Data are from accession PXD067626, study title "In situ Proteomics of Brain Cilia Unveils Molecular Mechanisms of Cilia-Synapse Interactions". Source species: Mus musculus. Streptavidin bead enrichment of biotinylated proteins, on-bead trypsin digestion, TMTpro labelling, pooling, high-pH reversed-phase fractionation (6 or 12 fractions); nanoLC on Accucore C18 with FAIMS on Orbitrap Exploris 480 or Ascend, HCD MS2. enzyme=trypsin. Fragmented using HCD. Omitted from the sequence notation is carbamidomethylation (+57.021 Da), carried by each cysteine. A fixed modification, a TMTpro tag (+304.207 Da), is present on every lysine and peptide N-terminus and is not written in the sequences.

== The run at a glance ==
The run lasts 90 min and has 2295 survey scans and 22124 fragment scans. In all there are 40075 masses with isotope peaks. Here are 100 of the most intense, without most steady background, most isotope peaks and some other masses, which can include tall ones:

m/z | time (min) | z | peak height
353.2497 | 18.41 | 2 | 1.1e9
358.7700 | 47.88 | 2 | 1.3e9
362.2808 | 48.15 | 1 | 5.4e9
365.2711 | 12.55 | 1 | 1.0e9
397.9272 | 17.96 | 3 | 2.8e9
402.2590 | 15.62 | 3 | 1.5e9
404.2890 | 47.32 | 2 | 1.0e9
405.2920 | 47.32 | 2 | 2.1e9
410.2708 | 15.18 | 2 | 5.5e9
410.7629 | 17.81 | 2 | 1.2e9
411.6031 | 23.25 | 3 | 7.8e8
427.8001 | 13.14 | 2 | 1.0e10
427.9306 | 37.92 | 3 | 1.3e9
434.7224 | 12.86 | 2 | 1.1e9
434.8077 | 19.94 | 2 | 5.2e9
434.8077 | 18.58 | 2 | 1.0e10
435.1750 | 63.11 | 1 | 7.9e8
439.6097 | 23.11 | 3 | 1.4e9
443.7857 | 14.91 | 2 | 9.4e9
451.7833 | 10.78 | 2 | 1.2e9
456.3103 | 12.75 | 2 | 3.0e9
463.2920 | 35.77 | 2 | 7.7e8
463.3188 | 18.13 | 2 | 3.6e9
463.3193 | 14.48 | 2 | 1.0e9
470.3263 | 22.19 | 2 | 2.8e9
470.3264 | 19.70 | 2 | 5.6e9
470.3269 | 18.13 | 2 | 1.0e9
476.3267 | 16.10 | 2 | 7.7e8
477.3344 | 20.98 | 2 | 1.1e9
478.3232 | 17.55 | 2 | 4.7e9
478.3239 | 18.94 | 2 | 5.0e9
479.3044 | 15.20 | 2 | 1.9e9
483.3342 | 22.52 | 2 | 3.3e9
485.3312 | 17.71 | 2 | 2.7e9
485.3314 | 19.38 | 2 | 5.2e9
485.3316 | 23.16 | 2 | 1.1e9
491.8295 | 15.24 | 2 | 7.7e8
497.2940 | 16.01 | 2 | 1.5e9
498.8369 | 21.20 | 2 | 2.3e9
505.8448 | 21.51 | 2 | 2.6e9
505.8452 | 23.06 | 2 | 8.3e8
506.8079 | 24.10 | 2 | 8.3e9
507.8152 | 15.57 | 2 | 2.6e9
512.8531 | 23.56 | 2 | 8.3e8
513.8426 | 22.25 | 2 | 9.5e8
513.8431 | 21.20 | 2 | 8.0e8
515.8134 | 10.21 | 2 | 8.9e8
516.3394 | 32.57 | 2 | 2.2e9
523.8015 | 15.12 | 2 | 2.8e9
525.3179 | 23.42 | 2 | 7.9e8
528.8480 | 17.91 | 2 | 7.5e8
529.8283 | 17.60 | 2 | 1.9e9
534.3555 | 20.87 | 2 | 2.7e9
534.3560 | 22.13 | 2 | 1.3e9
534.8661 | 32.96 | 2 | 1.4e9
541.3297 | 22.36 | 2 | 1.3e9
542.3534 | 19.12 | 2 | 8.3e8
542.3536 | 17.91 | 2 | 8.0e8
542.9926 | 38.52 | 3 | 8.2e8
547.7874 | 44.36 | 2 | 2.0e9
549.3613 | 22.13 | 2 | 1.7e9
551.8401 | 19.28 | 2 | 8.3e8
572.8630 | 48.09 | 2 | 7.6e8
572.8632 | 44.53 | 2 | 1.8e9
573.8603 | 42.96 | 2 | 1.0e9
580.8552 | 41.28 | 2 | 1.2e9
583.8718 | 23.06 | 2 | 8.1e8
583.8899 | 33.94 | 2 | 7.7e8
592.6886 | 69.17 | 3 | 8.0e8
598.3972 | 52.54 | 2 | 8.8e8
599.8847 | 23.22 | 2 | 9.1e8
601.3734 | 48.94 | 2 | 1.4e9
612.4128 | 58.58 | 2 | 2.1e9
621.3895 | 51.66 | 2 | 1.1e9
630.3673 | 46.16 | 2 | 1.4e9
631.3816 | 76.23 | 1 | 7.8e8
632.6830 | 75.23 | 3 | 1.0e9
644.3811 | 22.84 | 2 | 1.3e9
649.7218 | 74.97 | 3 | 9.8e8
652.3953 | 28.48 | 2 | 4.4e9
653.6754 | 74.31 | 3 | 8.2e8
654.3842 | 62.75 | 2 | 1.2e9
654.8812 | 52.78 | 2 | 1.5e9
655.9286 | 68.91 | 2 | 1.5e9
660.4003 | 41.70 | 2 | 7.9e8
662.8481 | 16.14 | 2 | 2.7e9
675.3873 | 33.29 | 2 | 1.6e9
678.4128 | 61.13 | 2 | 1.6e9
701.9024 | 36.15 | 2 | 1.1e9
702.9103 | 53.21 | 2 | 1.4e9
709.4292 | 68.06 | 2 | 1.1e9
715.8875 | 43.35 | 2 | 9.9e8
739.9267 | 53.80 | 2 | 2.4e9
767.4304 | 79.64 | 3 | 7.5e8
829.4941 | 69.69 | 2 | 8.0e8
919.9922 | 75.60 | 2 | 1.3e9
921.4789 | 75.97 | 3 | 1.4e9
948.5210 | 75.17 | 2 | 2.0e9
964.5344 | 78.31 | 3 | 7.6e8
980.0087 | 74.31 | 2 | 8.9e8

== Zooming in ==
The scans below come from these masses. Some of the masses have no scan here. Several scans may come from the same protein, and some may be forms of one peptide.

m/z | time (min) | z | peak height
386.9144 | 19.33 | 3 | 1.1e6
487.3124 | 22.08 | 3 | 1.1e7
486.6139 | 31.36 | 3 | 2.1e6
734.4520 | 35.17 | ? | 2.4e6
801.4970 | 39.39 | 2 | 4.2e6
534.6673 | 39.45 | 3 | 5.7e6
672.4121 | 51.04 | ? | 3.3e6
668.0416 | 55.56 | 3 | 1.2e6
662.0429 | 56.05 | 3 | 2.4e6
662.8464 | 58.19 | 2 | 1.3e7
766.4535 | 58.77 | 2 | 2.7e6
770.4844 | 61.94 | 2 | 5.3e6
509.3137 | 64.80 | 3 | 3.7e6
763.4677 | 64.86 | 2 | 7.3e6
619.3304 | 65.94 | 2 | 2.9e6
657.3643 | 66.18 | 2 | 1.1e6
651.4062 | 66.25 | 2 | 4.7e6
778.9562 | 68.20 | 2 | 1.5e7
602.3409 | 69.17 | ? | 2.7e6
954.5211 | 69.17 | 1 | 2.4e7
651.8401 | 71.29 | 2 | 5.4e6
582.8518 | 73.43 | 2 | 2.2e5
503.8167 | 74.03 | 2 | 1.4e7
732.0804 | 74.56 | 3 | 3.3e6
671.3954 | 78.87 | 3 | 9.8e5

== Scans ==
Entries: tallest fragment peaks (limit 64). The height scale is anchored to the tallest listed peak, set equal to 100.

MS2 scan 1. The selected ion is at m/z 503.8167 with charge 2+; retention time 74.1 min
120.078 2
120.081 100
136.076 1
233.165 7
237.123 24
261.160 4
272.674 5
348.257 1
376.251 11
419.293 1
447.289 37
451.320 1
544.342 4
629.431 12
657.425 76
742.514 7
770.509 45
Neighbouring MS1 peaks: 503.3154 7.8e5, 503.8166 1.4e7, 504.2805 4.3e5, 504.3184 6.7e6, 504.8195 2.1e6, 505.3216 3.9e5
Top candidate: AAPILFA
P(correct): 98%
From: Synaptic vesicle glycoprotein 2A (Sv2a, Q9JIS5)
Annotation: y2 +FA = 237.123, b1 +A = 376.251, b2 +A = 447.289, b3 +P = 544.342, b4 +I = 657.425, b5 +L = 770.509, a1 = 348.257, a2 = 419.293, a4 = 629.431, a5 = 742.514, int(LF-CO) = 233.165, int(LF) = 261.160, immonium F = 120.081

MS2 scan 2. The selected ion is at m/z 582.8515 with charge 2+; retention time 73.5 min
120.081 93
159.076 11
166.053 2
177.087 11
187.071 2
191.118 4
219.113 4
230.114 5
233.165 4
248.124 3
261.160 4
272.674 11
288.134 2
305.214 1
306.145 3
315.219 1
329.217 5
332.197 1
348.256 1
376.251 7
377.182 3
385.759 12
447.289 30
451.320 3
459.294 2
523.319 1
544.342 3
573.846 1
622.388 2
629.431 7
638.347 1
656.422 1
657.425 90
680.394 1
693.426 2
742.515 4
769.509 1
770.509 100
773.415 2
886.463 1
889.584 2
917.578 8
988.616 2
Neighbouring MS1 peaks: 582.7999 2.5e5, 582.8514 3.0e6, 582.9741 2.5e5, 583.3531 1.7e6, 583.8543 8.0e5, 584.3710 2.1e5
Against scan 1, the neutral mass is about 158.07 Da heavier. Shared peaks include that scan's b1, b2, b3, b4 and b5.
Top candidate: AAPILFASA
P(correct): 99%
From: Synaptic vesicle glycoprotein 2A (Sv2a, Q9JIS5)
Annotation: y2 +SA = 177.087, y3 +A = 248.124, b1 +A = 376.251, b2 +A = 447.289, b3 +P = 544.342, b4 +I = 657.425, b5 +L = 770.509, b6 +F = 917.578, b7 +A = 988.616, y2-H2O = 159.076, y3-H2O = 230.114, y4-H2O = 377.182, a1 = 348.256, a4 = 629.431, a5 = 742.515, a6 = 889.584, prec-H2O++ = 573.846, int(FA-CO) = 191.118, int(FA) = 219.113, int(LF-CO) = 233.165, int(LF) = 261.160, int(FAS-H2O) = 288.134, int(FAS) = 306.145, int(LFA) = 332.197, immonium F = 120.081, whole tag = 305.214

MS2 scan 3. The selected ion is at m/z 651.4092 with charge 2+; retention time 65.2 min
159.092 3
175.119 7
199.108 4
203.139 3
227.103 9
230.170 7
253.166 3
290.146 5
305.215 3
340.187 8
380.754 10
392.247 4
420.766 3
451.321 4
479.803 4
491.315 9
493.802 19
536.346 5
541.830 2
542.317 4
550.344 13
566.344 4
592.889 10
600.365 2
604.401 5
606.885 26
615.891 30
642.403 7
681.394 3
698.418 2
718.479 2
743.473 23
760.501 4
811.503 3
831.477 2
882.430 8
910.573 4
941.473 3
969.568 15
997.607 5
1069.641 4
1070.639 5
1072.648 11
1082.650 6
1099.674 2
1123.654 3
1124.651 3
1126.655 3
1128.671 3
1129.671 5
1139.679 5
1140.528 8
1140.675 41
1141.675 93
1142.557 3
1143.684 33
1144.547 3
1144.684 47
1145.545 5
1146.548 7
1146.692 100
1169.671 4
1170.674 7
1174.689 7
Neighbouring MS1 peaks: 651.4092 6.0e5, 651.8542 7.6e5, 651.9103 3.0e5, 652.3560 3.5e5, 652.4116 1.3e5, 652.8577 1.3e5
Top candidate: SVLRPELLA
P(correct): 99%
From: UBX domain-containing protein 6 (Ubxn6, Q99PL6)
Annotation: y2 +LA = 203.139, y5 +PEL = 542.317, y6 +R = 698.418, y7 +L = 811.503, y8 +V = 910.573, b1 +S = 392.247, b2 +V = 491.315, b3 +L = 604.401, b4 +R = 760.501, b4++ = 380.754, b6++ +PE = 493.802, b7 +L = 1099.674, b7++ = 550.344, b8++ +L = 606.885, y6-NH3 = 681.394, b4-NH3 = 743.473, b5-NH3++ = 420.766, b6-NH3 = 969.568, b7-NH3 = 1082.650, b7-NH3++ = 541.830, prec-H2O++ = 642.403, int(PEL) = 340.187, whole tag = 305.215

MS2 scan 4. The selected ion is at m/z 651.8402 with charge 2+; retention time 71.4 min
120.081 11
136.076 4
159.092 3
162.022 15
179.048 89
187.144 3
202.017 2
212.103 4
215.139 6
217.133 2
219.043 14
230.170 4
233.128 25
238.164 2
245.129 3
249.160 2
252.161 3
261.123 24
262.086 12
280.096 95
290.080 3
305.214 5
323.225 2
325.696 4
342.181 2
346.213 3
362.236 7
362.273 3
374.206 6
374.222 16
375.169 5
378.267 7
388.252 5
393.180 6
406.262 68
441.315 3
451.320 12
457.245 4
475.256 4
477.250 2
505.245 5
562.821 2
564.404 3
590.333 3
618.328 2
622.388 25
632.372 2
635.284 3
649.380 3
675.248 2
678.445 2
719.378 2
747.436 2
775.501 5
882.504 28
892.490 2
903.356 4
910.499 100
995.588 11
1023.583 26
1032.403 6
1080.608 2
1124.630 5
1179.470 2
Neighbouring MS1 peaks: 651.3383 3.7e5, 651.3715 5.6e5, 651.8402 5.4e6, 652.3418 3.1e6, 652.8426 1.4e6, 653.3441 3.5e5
Top candidate: TPFPYITC
P(correct): 99%
From: Drebrin (Dbn1, Q9QXS6)
Annotation: y1 +C = 179.048, y2 +T = 280.096, y3 +I = 393.180, b1 +T = 406.262, b4 +PFP = 747.436, b5 +Y = 910.499, b6 +I = 1023.583, b7 +T = 1124.630, y2-H2O = 262.086, y3-H2O = 375.169, y5-H2O = 635.284, b3-H2O = 632.372, b5-H2O = 892.490, a1 = 378.267, a3 = 622.388, a5 = 882.504, a6 = 995.588, int(IT-CO) = 187.144, int(IT) = 215.139, int(PF-CO) = 217.133, int(PY-CO) = 233.128, int(PF) = 245.129, int(PY) = 261.123, int(PFP) = 342.181, int(PYI) = 374.206, int(PYIT) = 475.256, int(PFPY) = 505.245, int(PFPYI) = 618.328, int(PFPYIT) = 719.378, immonium F = 120.081, immonium Y = 136.076, whole tag = 305.214

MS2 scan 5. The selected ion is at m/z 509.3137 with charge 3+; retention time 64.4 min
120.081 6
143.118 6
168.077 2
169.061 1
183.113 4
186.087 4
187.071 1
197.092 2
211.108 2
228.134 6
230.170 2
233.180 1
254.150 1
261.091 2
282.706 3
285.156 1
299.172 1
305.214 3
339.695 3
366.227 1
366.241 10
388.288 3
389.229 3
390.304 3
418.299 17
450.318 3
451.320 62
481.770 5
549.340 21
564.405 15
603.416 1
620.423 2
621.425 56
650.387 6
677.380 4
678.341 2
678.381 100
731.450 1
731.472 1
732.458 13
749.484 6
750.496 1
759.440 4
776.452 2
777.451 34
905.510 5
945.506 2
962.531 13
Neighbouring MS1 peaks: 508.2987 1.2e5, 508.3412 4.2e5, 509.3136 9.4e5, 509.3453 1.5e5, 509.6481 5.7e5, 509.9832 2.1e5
Top candidate: IMEVQGLK
P(correct): 99%
From: Calcium-dependent secretion activator 1 (Cadps, Q80TJ1) (or a close relative)
Annotation: y1 +K = 451.320, y2 +L = 564.405, y2++ = 282.706, y3 +G = 621.425, y4 +Q = 749.484, b1 +I = 418.299, b2 +M = 549.340, b3 +E = 678.381, b4 +V = 777.451, b5 +Q = 905.510, b6 +G = 962.531, y3-H2O = 603.416, y4-H2O = 731.472, y4-NH3 = 732.458, b4-H2O = 759.440, b6-NH3 = 945.506, a1 = 390.304, a3 = 650.387, int(QG) = 186.087, int(VQ) = 228.134, int(ME) = 261.091, int(VQG) = 285.156, int(QGL) = 299.172, whole tag = 305.214

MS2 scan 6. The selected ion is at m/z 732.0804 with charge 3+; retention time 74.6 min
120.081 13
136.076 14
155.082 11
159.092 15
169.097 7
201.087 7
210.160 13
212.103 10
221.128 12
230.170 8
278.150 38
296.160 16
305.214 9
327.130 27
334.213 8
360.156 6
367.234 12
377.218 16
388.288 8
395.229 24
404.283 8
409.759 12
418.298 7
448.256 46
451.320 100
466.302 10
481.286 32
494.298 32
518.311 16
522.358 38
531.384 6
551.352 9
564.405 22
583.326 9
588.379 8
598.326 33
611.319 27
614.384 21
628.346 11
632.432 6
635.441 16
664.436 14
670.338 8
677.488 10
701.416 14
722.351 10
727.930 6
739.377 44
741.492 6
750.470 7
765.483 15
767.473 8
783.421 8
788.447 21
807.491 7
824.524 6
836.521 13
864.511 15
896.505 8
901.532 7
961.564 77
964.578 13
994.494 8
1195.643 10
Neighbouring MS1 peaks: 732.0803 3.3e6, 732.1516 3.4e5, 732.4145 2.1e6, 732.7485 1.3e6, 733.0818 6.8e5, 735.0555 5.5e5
Top candidate: VFLTAQAEELSSYK
P(correct): 99%
From: Sorting nexin-7 (Snx7, Q9CY18)
Annotation: y1 +K = 451.320, y2 +Y = 614.384, y3 +S = 701.416, y4 +S = 788.447, y5 +L = 901.532, b1 +V = 404.283, b2 +F = 551.352, b3 +L = 664.436, b4 +T = 765.483, b5 +A = 836.521, b6 +Q = 964.578, immonium F = 120.081, immonium Y = 136.076, whole tag = 305.214

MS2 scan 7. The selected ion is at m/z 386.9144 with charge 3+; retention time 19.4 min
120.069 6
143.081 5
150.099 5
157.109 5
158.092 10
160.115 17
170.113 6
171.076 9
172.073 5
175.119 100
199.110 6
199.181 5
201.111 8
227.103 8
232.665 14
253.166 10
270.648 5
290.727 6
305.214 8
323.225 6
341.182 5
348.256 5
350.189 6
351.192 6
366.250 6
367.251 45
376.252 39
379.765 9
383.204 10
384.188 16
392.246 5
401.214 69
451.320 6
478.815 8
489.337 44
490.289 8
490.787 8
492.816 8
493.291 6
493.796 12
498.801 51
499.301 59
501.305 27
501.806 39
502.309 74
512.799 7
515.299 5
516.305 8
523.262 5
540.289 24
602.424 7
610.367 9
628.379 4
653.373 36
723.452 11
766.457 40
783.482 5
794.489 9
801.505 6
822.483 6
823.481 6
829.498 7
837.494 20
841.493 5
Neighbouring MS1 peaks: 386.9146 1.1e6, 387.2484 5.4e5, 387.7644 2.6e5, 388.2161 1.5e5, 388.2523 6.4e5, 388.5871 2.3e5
Top candidate: ALLRPER
P(correct): 95%
From: Testican-3 (Spock3, Q8BKV0)
Annotation: y1 +R = 175.119, y3 +PE = 401.214, y3++ = 201.111, y6 +LLR = 783.482, y6++ = 392.246, b1 +A = 376.252, b2 +L = 489.337, b3 +L = 602.424, b4++ +R = 379.765, b6++ +PE = 492.816, y1-H2O = 157.109, y1-NH3 = 158.092, y3-H2O = 383.204, y3-NH3 = 384.188, y4-NH3 = 540.289, y4-NH3++ = 270.648, y5-NH3 = 653.373, y6-NH3 = 766.457, a1 = 348.256, int(PE-CO) = 199.110, int(PE) = 227.103, whole tag = 305.214

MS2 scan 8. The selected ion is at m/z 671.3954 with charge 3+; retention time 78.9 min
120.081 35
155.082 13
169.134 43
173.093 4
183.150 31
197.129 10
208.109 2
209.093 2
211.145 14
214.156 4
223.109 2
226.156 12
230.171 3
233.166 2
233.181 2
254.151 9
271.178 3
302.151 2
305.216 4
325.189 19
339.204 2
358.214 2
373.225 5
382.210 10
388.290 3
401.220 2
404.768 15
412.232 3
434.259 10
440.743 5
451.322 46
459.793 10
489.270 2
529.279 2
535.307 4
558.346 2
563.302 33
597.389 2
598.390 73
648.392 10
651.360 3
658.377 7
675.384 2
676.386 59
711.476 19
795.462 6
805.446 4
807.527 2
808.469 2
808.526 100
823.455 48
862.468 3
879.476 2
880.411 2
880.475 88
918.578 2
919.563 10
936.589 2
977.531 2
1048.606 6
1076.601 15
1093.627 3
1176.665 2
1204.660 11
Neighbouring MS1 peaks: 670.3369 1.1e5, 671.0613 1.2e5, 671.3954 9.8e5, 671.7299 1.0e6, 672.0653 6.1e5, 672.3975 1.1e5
Top candidate: EEIFGPVQPLFK
P(correct): 99%
From: Aldehyde dehydrogenase X, mitochondrial (Aldh1b1, Q9CZS1)
Annotation: y1 +K = 451.322, y2 +F = 598.390, y3 +L = 711.476, y4 +P = 808.526, y4++ = 404.768, y5 +Q = 936.589, b1 +E = 434.259, b2 +E = 563.302, b3 +I = 676.386, b4 +F = 823.455, b5 +G = 880.475, b6 +P = 977.531, b7 +V = 1076.601, b8 +Q = 1204.660, y5-NH3 = 919.563, y7-NH3++ = 558.346, b3-H2O = 658.377, b4-H2O = 805.446, b5-H2O = 862.468, a2 = 535.307, a3 = 648.392, a4 = 795.462, a7 = 1048.606, a8 = 1176.665, int(GP) = 155.082, int(PV-CO) = 169.134, int(PL-CO) = 183.150, int(PV) = 197.129, int(PL) = 211.145, int(GPV) = 254.151, int(FGP) = 302.151, int(PVQ) = 325.189, int(QPL) = 339.204, int(PLF) = 358.214, int(GPVQ) = 382.210, int(FGPV) = 401.220, immonium F = 120.081, whole tag = 305.216

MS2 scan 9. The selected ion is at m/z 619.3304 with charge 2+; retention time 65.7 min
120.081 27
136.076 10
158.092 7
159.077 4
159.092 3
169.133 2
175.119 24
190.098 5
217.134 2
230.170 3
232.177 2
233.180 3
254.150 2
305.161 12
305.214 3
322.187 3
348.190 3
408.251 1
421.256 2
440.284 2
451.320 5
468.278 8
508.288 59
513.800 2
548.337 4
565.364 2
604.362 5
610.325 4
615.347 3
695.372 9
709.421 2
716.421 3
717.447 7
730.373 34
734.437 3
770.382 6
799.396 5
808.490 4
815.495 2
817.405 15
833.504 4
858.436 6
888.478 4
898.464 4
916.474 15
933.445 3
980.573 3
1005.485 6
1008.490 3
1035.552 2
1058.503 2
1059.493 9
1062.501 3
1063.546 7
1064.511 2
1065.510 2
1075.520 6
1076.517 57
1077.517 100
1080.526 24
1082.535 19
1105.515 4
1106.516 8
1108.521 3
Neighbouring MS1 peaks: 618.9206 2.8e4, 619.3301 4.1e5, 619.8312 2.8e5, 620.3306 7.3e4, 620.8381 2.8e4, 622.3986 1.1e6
Top candidate: unknown

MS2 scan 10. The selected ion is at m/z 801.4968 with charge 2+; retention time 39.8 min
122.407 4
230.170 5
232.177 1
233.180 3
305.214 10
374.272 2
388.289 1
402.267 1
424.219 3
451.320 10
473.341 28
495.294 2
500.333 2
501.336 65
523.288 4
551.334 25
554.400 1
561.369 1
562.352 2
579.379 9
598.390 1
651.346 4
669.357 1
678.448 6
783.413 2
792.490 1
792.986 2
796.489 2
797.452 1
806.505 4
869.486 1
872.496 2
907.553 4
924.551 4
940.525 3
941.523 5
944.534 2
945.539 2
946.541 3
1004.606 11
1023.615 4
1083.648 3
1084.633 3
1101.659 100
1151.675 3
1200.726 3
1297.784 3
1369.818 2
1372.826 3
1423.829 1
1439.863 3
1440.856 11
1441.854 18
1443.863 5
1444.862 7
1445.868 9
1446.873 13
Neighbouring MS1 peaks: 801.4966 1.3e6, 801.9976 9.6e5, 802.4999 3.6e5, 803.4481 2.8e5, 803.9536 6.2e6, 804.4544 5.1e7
Top candidate: PVPPTQVQK
P(correct): 99%
From: Calcium-dependent secretion activator 1 (Cadps, Q80TJ1)
Annotation: y1 +K = 451.320, y2 +Q = 579.379, y3 +V = 678.448, y4 +Q = 806.505, y5 +T = 907.553, y6 +P = 1004.606, y7 +P = 1101.659, y7++ = 551.334, y8 +V = 1200.726, b1 +P = 402.267, b2 +V = 501.336, b3 +P = 598.390, b5 +PT = 796.489, b6 +Q = 924.551, b7 +V = 1023.615, b8 +Q = 1151.675, y2-H2O = 561.369, y2-NH3 = 562.352, y7-H2O = 1083.648, y7-NH3 = 1084.633, a1 = 374.272, a2 = 473.341, prec-H2O++ = 792.490, prec-NH3++ = 792.986, int(PPTQ) = 424.219, int(PPTQV) = 523.288, int(PPTQVQ) = 651.346, whole tag = 305.214

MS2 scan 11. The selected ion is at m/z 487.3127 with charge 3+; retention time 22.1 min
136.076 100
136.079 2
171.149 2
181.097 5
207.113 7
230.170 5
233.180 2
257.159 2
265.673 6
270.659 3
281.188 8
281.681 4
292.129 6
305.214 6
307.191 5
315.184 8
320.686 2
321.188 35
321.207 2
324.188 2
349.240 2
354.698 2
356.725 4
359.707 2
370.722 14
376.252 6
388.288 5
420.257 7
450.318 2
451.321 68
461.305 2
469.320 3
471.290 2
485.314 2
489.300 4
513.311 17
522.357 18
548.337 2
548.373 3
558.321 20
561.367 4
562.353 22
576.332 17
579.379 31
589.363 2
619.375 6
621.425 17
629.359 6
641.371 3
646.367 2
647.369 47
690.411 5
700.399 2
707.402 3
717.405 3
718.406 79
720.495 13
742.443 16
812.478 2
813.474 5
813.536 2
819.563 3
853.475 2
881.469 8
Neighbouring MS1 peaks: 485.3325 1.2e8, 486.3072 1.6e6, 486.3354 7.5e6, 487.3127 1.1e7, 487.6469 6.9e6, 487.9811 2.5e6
Top candidate: AHQVVVAK
P(correct): 99%
From: WD repeat-containing protein 1 (Wdr1, O88342)
Annotation: y1 +K = 451.321, y2 +A = 522.357, y3 +V = 621.425, y4 +V = 720.495, y5 +V = 819.563, b1 +A = 376.252, b2 +H = 513.311, b2++ = 257.159, b3 +Q = 641.371, b3++ = 321.188, b4++ +V = 370.722, b5++ +V = 420.257, a2 = 485.314, whole tag = 305.214

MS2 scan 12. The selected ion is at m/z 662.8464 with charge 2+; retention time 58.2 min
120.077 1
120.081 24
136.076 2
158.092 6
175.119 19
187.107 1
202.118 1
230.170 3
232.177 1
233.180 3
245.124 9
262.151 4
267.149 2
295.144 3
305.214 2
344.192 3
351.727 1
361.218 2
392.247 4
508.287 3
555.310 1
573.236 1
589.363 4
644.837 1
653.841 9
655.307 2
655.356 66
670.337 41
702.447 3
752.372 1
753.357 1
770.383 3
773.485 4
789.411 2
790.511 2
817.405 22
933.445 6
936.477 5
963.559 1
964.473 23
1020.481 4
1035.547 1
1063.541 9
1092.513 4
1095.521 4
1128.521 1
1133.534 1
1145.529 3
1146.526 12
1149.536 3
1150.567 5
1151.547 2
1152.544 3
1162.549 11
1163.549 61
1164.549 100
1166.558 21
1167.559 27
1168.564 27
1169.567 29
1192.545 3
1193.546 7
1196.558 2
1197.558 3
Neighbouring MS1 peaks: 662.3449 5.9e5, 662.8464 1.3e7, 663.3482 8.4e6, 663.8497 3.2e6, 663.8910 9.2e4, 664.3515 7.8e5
Top candidate: SYDFFVSR
P(correct): 99%
From: Protein EFR3 homolog B (Efr3b, Q6ZQ18)
Annotation: y1 +R = 175.119, y2 +S = 262.151, y3 +V = 361.218, y4 +F = 508.287, y5 +F = 655.356, y6 +D = 770.383, y7 +Y = 933.445, b1 +S = 392.247, b2 +Y = 555.310, b3 +D = 670.337, b4 +F = 817.405, b5 +F = 964.473, b6 +V = 1063.541, b7 +S = 1150.567, y1-NH3 = 158.092, y2-NH3 = 245.124, y3-NH3 = 344.192, y6-H2O = 752.372, y6-NH3 = 753.357, a4 = 789.411, a5 = 936.477, a6 = 1035.547, prec-H2O++ = 653.841, int(VS) = 187.107, int(FF-CO) = 267.149, int(FF) = 295.144, int(YDFF) = 573.236, immonium F = 120.081, immonium Y = 136.076, whole tag = 305.214

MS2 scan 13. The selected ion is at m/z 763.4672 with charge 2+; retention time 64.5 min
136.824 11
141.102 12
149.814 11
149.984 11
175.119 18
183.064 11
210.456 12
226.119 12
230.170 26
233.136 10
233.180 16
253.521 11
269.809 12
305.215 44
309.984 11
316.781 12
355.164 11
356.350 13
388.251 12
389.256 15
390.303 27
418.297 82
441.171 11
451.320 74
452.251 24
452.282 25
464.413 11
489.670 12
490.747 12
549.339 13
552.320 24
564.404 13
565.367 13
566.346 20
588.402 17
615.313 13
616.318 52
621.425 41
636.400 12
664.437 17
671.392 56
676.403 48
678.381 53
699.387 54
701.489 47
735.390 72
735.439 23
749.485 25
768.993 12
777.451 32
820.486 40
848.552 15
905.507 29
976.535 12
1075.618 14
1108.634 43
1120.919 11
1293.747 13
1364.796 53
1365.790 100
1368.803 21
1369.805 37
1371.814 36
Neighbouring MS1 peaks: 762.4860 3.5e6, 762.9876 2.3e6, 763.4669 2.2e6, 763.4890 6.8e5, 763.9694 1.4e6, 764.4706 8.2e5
Same neutral mass as scan 5, at another charge and at about the same time. Shared peaks include that scan's b2, b3, b4, b5, y1, y2, y3 and y4.
Top candidate: IMEVQGLK
P(correct): 99%
From: Calcium-dependent secretion activator 1 (Cadps, Q80TJ1) (or a close relative)
Annotation: y1 +K = 451.320, y2 +L = 564.404, y3 +G = 621.425, y4 +Q = 749.485, y5 +V = 848.552, y7 +ME = 1108.634, b1 +I = 418.297, b2 +M = 549.339, b3 +E = 678.381, b4 +V = 777.451, b5 +Q = 905.507, b7 +GL = 1075.618, a1 = 390.303, whole tag = 305.215

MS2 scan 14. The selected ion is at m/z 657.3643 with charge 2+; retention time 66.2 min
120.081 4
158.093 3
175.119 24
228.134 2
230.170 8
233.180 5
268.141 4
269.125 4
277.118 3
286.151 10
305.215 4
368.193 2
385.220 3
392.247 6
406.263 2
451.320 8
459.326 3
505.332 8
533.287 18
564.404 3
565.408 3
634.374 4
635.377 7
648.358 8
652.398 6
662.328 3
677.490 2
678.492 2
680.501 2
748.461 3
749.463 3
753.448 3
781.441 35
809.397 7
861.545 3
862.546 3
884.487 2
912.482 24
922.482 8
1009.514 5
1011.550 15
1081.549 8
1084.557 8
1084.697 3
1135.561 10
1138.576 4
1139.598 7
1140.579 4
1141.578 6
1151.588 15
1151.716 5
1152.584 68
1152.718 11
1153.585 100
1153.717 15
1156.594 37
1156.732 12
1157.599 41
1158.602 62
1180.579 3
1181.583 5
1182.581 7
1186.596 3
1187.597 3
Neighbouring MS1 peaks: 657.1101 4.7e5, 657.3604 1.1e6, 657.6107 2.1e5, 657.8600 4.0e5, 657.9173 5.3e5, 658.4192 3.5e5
Top candidate: SLFEMVQR
P(correct): 99%
From: Calcium-dependent secretion activator 1 (Cadps, Q80TJ1)
Annotation: y1 +R = 175.119, y4 +MVQ = 533.287, y5 +E = 662.328, y6 +F = 809.397, y7 +L = 922.482, b1 +S = 392.247, b2 +L = 505.332, b3 +F = 652.398, b4 +E = 781.441, b5 +M = 912.482, b6 +V = 1011.550, b7 +Q = 1139.598, y1-NH3 = 158.093, y2-NH3 = 286.151, y3-NH3 = 385.220, a4 = 753.448, a5 = 884.487, prec-H2O++ = 648.358, immonium F = 120.081, whole tag = 305.215

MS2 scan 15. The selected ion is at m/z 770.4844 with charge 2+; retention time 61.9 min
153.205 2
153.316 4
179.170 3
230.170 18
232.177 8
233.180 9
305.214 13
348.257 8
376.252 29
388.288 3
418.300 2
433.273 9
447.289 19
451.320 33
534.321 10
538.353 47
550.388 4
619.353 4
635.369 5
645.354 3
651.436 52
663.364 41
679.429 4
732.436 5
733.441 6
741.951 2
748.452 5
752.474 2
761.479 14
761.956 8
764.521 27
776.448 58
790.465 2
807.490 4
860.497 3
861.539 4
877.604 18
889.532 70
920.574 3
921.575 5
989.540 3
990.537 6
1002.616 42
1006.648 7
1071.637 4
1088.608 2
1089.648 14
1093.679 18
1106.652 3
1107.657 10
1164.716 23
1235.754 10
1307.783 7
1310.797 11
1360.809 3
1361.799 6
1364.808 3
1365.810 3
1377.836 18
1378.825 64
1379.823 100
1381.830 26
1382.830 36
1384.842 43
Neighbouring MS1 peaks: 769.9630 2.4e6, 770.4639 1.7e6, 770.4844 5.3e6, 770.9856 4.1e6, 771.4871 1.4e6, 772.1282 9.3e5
Top candidate: AASELILSK
P(correct): 99%
From: Calcium-dependent secretion activator 1 (Cadps, Q80TJ1)
Annotation: y1 +K = 451.320, y2 +S = 538.353, y3 +L = 651.436, y4 +I = 764.521, y5 +L = 877.604, y6 +E = 1006.648, y7 +S = 1093.679, y8 +A = 1164.716, b1 +A = 376.252, b2 +A = 447.289, b3 +S = 534.321, b4 +E = 663.364, b5 +L = 776.448, b6 +I = 889.532, b7 +L = 1002.616, b8 +S = 1089.648, b4-H2O = 645.354, b8-H2O = 1071.637, a1 = 348.257, a4 = 635.369, a5 = 748.452, a6 = 861.539, prec-H2O++ = 761.479, whole tag = 305.214

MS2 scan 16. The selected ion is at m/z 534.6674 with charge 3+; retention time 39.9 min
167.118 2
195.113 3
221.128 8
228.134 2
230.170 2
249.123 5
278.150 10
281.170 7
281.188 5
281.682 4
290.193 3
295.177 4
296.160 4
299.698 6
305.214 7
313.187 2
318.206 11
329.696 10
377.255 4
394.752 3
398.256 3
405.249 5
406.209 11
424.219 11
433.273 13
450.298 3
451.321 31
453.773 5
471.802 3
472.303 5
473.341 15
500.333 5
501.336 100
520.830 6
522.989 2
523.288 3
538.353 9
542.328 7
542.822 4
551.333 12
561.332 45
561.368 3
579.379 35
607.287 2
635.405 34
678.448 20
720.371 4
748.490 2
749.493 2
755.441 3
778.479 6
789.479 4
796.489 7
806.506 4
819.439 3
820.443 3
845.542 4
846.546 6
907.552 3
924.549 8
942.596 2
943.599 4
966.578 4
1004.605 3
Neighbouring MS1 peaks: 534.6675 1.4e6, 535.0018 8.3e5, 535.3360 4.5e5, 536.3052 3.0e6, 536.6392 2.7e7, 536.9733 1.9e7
Same neutral mass as scan 10, at another charge and at about the same time. Recurring here: scan 10's b6, y1, y2, y3, y4, y5, y6 and y7++.
Top candidate: PVPPTQVQK
P(correct): 99%
From: Calcium-dependent secretion activator 1 (Cadps, Q80TJ1)
Annotation: y1 +K = 451.321, y2 +Q = 579.379, y2++ = 290.193, y3 +V = 678.448, y4 +Q = 806.506, y5 +T = 907.552, y6 +P = 1004.605, y7++ +P = 551.333, b2 +PV = 501.336, b5 +PPT = 796.489, b6 +Q = 924.549, y2-H2O = 561.368, y2-NH3++ = 281.682, y4-NH3 = 789.479, y7-H2O++ = 542.328, y7-NH3++ = 542.822, b5-H2O = 778.479, a2 = 473.341, int(PP-CO) = 167.118, int(PP) = 195.113, int(QV) = 228.134, int(PPT-H2O) = 278.150, int(PPT) = 296.160, int(PPTQ) = 424.219, int(PPTQV) = 523.288, whole tag = 305.214

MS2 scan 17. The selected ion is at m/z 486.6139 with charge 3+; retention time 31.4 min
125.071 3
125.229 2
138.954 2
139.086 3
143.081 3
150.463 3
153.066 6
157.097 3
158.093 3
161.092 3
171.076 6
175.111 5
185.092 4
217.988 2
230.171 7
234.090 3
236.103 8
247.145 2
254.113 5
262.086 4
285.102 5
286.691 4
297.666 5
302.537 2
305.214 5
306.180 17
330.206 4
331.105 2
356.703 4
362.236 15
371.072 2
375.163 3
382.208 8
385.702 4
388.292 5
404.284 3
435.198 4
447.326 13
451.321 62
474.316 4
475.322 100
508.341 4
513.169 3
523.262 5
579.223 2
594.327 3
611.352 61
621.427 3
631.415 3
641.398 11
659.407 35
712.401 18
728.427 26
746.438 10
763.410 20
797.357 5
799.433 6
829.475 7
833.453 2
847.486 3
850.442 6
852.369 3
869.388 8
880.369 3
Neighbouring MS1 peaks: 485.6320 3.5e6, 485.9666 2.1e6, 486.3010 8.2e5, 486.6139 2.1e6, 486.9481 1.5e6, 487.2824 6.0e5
Top candidate: GLPSSTCK
P(correct): 99%
From: Testican-3 (Spock3, Q8BKV0)
Annotation: y1 +K = 451.321, y2 +C = 611.352, y2++ = 306.180, y3 +T = 712.401, y3++ = 356.703, y4 +S = 799.433, b1 +G = 362.236, b2 +L = 475.322, b4 +PS = 659.407, b5 +S = 746.438, b6 +T = 847.486, y2-NH3 = 594.327, y2-NH3++ = 297.666, b4-H2O = 641.398, b5-H2O = 728.427, b6-H2O = 829.475, a2 = 447.326, a4 = 631.415, int(PS-CO) = 157.097, int(PS) = 185.092, int(TC-CO) = 234.090, int(TC) = 262.086, whole tag = 305.214

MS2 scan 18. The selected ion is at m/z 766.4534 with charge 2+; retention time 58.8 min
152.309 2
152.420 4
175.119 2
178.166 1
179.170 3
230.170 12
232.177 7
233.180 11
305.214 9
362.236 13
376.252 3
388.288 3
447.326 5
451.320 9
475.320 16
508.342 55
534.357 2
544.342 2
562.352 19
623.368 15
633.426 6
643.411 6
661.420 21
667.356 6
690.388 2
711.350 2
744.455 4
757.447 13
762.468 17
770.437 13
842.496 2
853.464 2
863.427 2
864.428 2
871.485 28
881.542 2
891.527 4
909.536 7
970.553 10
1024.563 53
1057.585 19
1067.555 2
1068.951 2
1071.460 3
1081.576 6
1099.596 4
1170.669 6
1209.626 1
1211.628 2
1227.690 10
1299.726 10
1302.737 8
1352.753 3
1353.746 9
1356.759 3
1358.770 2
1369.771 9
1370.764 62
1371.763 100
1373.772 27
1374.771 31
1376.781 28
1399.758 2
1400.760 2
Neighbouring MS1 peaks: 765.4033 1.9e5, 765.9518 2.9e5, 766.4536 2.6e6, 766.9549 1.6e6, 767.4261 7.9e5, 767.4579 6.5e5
Top candidate: GLSVTFDGK
P(correct): 99%
From: Actin-histidine N-methyltransferase (Setd3, Q91WC0)
Annotation: y1 +K = 451.320, y2 +G = 508.342, y3 +D = 623.368, y4 +F = 770.437, y5 +T = 871.485, y6 +V = 970.553, y7 +S = 1057.585, y8 +L = 1170.669, b1 +G = 362.236, b2 +L = 475.320, b3 +S = 562.352, b4 +V = 661.420, b5 +T = 762.468, b6 +F = 909.536, b7 +D = 1024.563, b8 +G = 1081.576, b3-H2O = 544.342, b4-H2O = 643.411, b5-H2O = 744.455, b6-H2O = 891.527, a2 = 447.326, a3 = 534.357, a4 = 633.426, a6 = 881.542, prec-H2O++ = 757.447, whole tag = 305.214

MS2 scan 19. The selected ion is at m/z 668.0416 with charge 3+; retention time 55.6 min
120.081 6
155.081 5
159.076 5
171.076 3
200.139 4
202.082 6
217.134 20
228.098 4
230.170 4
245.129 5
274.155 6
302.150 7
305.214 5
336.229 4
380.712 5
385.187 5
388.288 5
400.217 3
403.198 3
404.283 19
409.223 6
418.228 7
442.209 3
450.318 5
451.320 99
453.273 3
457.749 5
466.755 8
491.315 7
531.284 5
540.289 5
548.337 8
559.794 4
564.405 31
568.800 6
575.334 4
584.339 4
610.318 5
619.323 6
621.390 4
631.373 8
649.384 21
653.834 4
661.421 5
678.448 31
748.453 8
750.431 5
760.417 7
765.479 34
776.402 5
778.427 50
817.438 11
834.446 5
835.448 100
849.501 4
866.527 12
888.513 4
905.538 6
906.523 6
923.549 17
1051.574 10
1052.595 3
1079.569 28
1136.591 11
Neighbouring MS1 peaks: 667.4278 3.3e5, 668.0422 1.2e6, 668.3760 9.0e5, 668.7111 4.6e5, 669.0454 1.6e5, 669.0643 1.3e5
Top candidate: VSGTEGPFGTSNIK
P(correct): 99%
From: Nischarin (Nisch, Q80TM9)
Annotation: y1 +K = 451.320, y2 +I = 564.405, y3 +N = 678.448, y4 +S = 765.479, y5 +T = 866.527, y6 +G = 923.549, y8++ +PF = 584.339, b1 +V = 404.283, b2 +S = 491.315, b3 +G = 548.337, b4 +T = 649.384, b5 +E = 778.427, b6 +G = 835.448, b8 +PF = 1079.569, b9 +G = 1136.591, y3-NH3 = 661.421, y4-NH3 = 748.453, y5-NH3 = 849.501, y6-H2O = 905.538, y6-NH3 = 906.523, y6-H2O++ = 453.273, y8-H2O++ = 575.334, b4-H2O = 631.373, b5-H2O = 760.417, b6-H2O = 817.438, a4 = 621.390, a5 = 750.431, a8 = 1051.574, int(GP) = 155.081, int(GT) = 159.076, int(SN) = 202.082, int(PF-CO) = 217.134, int(PF) = 245.129, int(GPF) = 302.150, int(PFGT) = 403.198, immonium F = 120.081, whole tag = 305.214

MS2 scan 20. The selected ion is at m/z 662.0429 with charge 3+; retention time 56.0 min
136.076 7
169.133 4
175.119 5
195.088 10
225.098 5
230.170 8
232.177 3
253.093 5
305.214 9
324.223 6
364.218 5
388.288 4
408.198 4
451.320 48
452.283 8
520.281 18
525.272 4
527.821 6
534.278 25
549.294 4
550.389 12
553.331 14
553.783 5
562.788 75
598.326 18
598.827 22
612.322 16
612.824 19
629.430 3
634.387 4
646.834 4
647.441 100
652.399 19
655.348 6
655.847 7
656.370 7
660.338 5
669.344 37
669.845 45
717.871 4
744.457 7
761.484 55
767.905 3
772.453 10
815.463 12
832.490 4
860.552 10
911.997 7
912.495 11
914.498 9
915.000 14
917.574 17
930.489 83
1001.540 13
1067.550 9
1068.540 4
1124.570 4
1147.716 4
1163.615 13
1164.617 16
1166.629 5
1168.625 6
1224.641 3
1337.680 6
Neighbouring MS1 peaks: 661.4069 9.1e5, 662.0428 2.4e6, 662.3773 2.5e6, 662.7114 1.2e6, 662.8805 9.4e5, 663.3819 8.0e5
Top candidate: FTVYDHGVNPVK
P(correct): 99%
From: Tubby-related protein 3 (Tulp3, O88413)
Annotation: y1 +K = 451.320, y2 +V = 550.389, y3 +P = 647.441, y3++ = 324.223, y4 +N = 761.484, y5 +V = 860.552, y6 +G = 917.574, y7++ +H = 527.821, b1 +F = 452.283, b2 +T = 553.331, b3 +V = 652.399, b4 +Y = 815.463, b5 +D = 930.489, b6 +H = 1067.550, b6++ = 534.278, b7 +G = 1124.570, b7++ = 562.788, b8++ +V = 612.322, b9 +N = 1337.680, b9++ = 669.344, b10++ +P = 717.871, y3-H2O = 629.430, y4-NH3 = 744.457, b3-H2O = 634.387, b6-H2O++ = 525.272, b7-H2O++ = 553.783, b9-H2O++ = 660.338, prec-NH3+++ = 656.370, int(HG) = 195.088, int(DH-CO) = 225.098, int(DH) = 253.093, int(HGVN) = 408.198, immonium Y = 136.076, whole tag = 305.214, b8++ 13C = 612.824, b9++ 13C = 669.845

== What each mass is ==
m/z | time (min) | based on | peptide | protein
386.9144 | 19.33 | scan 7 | ALLRPER | Spock3
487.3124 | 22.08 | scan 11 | AHQVVVAK | Wdr1
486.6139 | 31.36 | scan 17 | GLPSSTCK | Spock3
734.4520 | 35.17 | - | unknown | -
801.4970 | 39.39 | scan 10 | PVPPTQVQK | Cadps
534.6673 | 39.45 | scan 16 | PVPPTQVQK | Cadps
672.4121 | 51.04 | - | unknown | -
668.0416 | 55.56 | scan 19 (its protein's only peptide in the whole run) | VSGTEGPFGTSNIK | Nisch (rests on one peptide)
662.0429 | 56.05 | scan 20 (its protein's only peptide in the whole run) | FTVYDHGVNPVK | Tulp3 (rests on one peptide)
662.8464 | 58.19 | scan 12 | SYDFFVSR | Efr3b
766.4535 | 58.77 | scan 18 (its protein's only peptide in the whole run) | GLSVTFDGK | Setd3 (rests on one peptide)
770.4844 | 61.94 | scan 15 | AASELILSK | Cadps
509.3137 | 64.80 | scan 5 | IMEVQGLK | Cadps (or a close relative)
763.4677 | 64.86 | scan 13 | IMEVQGLK | Cadps (or a close relative)
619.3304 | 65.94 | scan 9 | unknown | -
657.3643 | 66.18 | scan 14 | SLFEMVQR | Cadps
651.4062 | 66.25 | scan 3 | SVLRPELLA | Ubxn6
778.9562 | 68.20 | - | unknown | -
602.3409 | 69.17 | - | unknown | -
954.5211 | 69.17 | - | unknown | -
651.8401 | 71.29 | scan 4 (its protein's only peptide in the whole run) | TPFPYITC | Dbn1 (rests on one peptide)
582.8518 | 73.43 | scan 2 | AAPILFASA | Sv2a
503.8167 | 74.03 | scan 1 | AAPILFA | Sv2a
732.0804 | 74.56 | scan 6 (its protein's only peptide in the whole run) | VFLTAQAEELSSYK | Snx7 (rests on one peptide)
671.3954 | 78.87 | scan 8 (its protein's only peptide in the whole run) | EEIFGPVQPLFK | Aldh1b1 (rests on one peptide)

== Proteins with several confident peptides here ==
- Scans 1 and 2: 2 peptides of Synaptic vesicle glycoprotein 2A (Sv2a, Q9JIS5). These scans cover residues 713-721 of its 742 residues.
- Scans 5, 10, 13, 14, 15 and 16: 4 peptides of Calcium-dependent secretion activator 1 (Cadps, Q80TJ1). These scans cover residues 260-268, 402-409, 627-635 and 682-689 of its 1355 residues. 1 of the peptides could also come from a close relative.
- Scans 7 and 17: 2 peptides of Testican-3 (Spock3, Q8BKV0). These scans cover residues 133-140 and 232-238 of its 436 residues.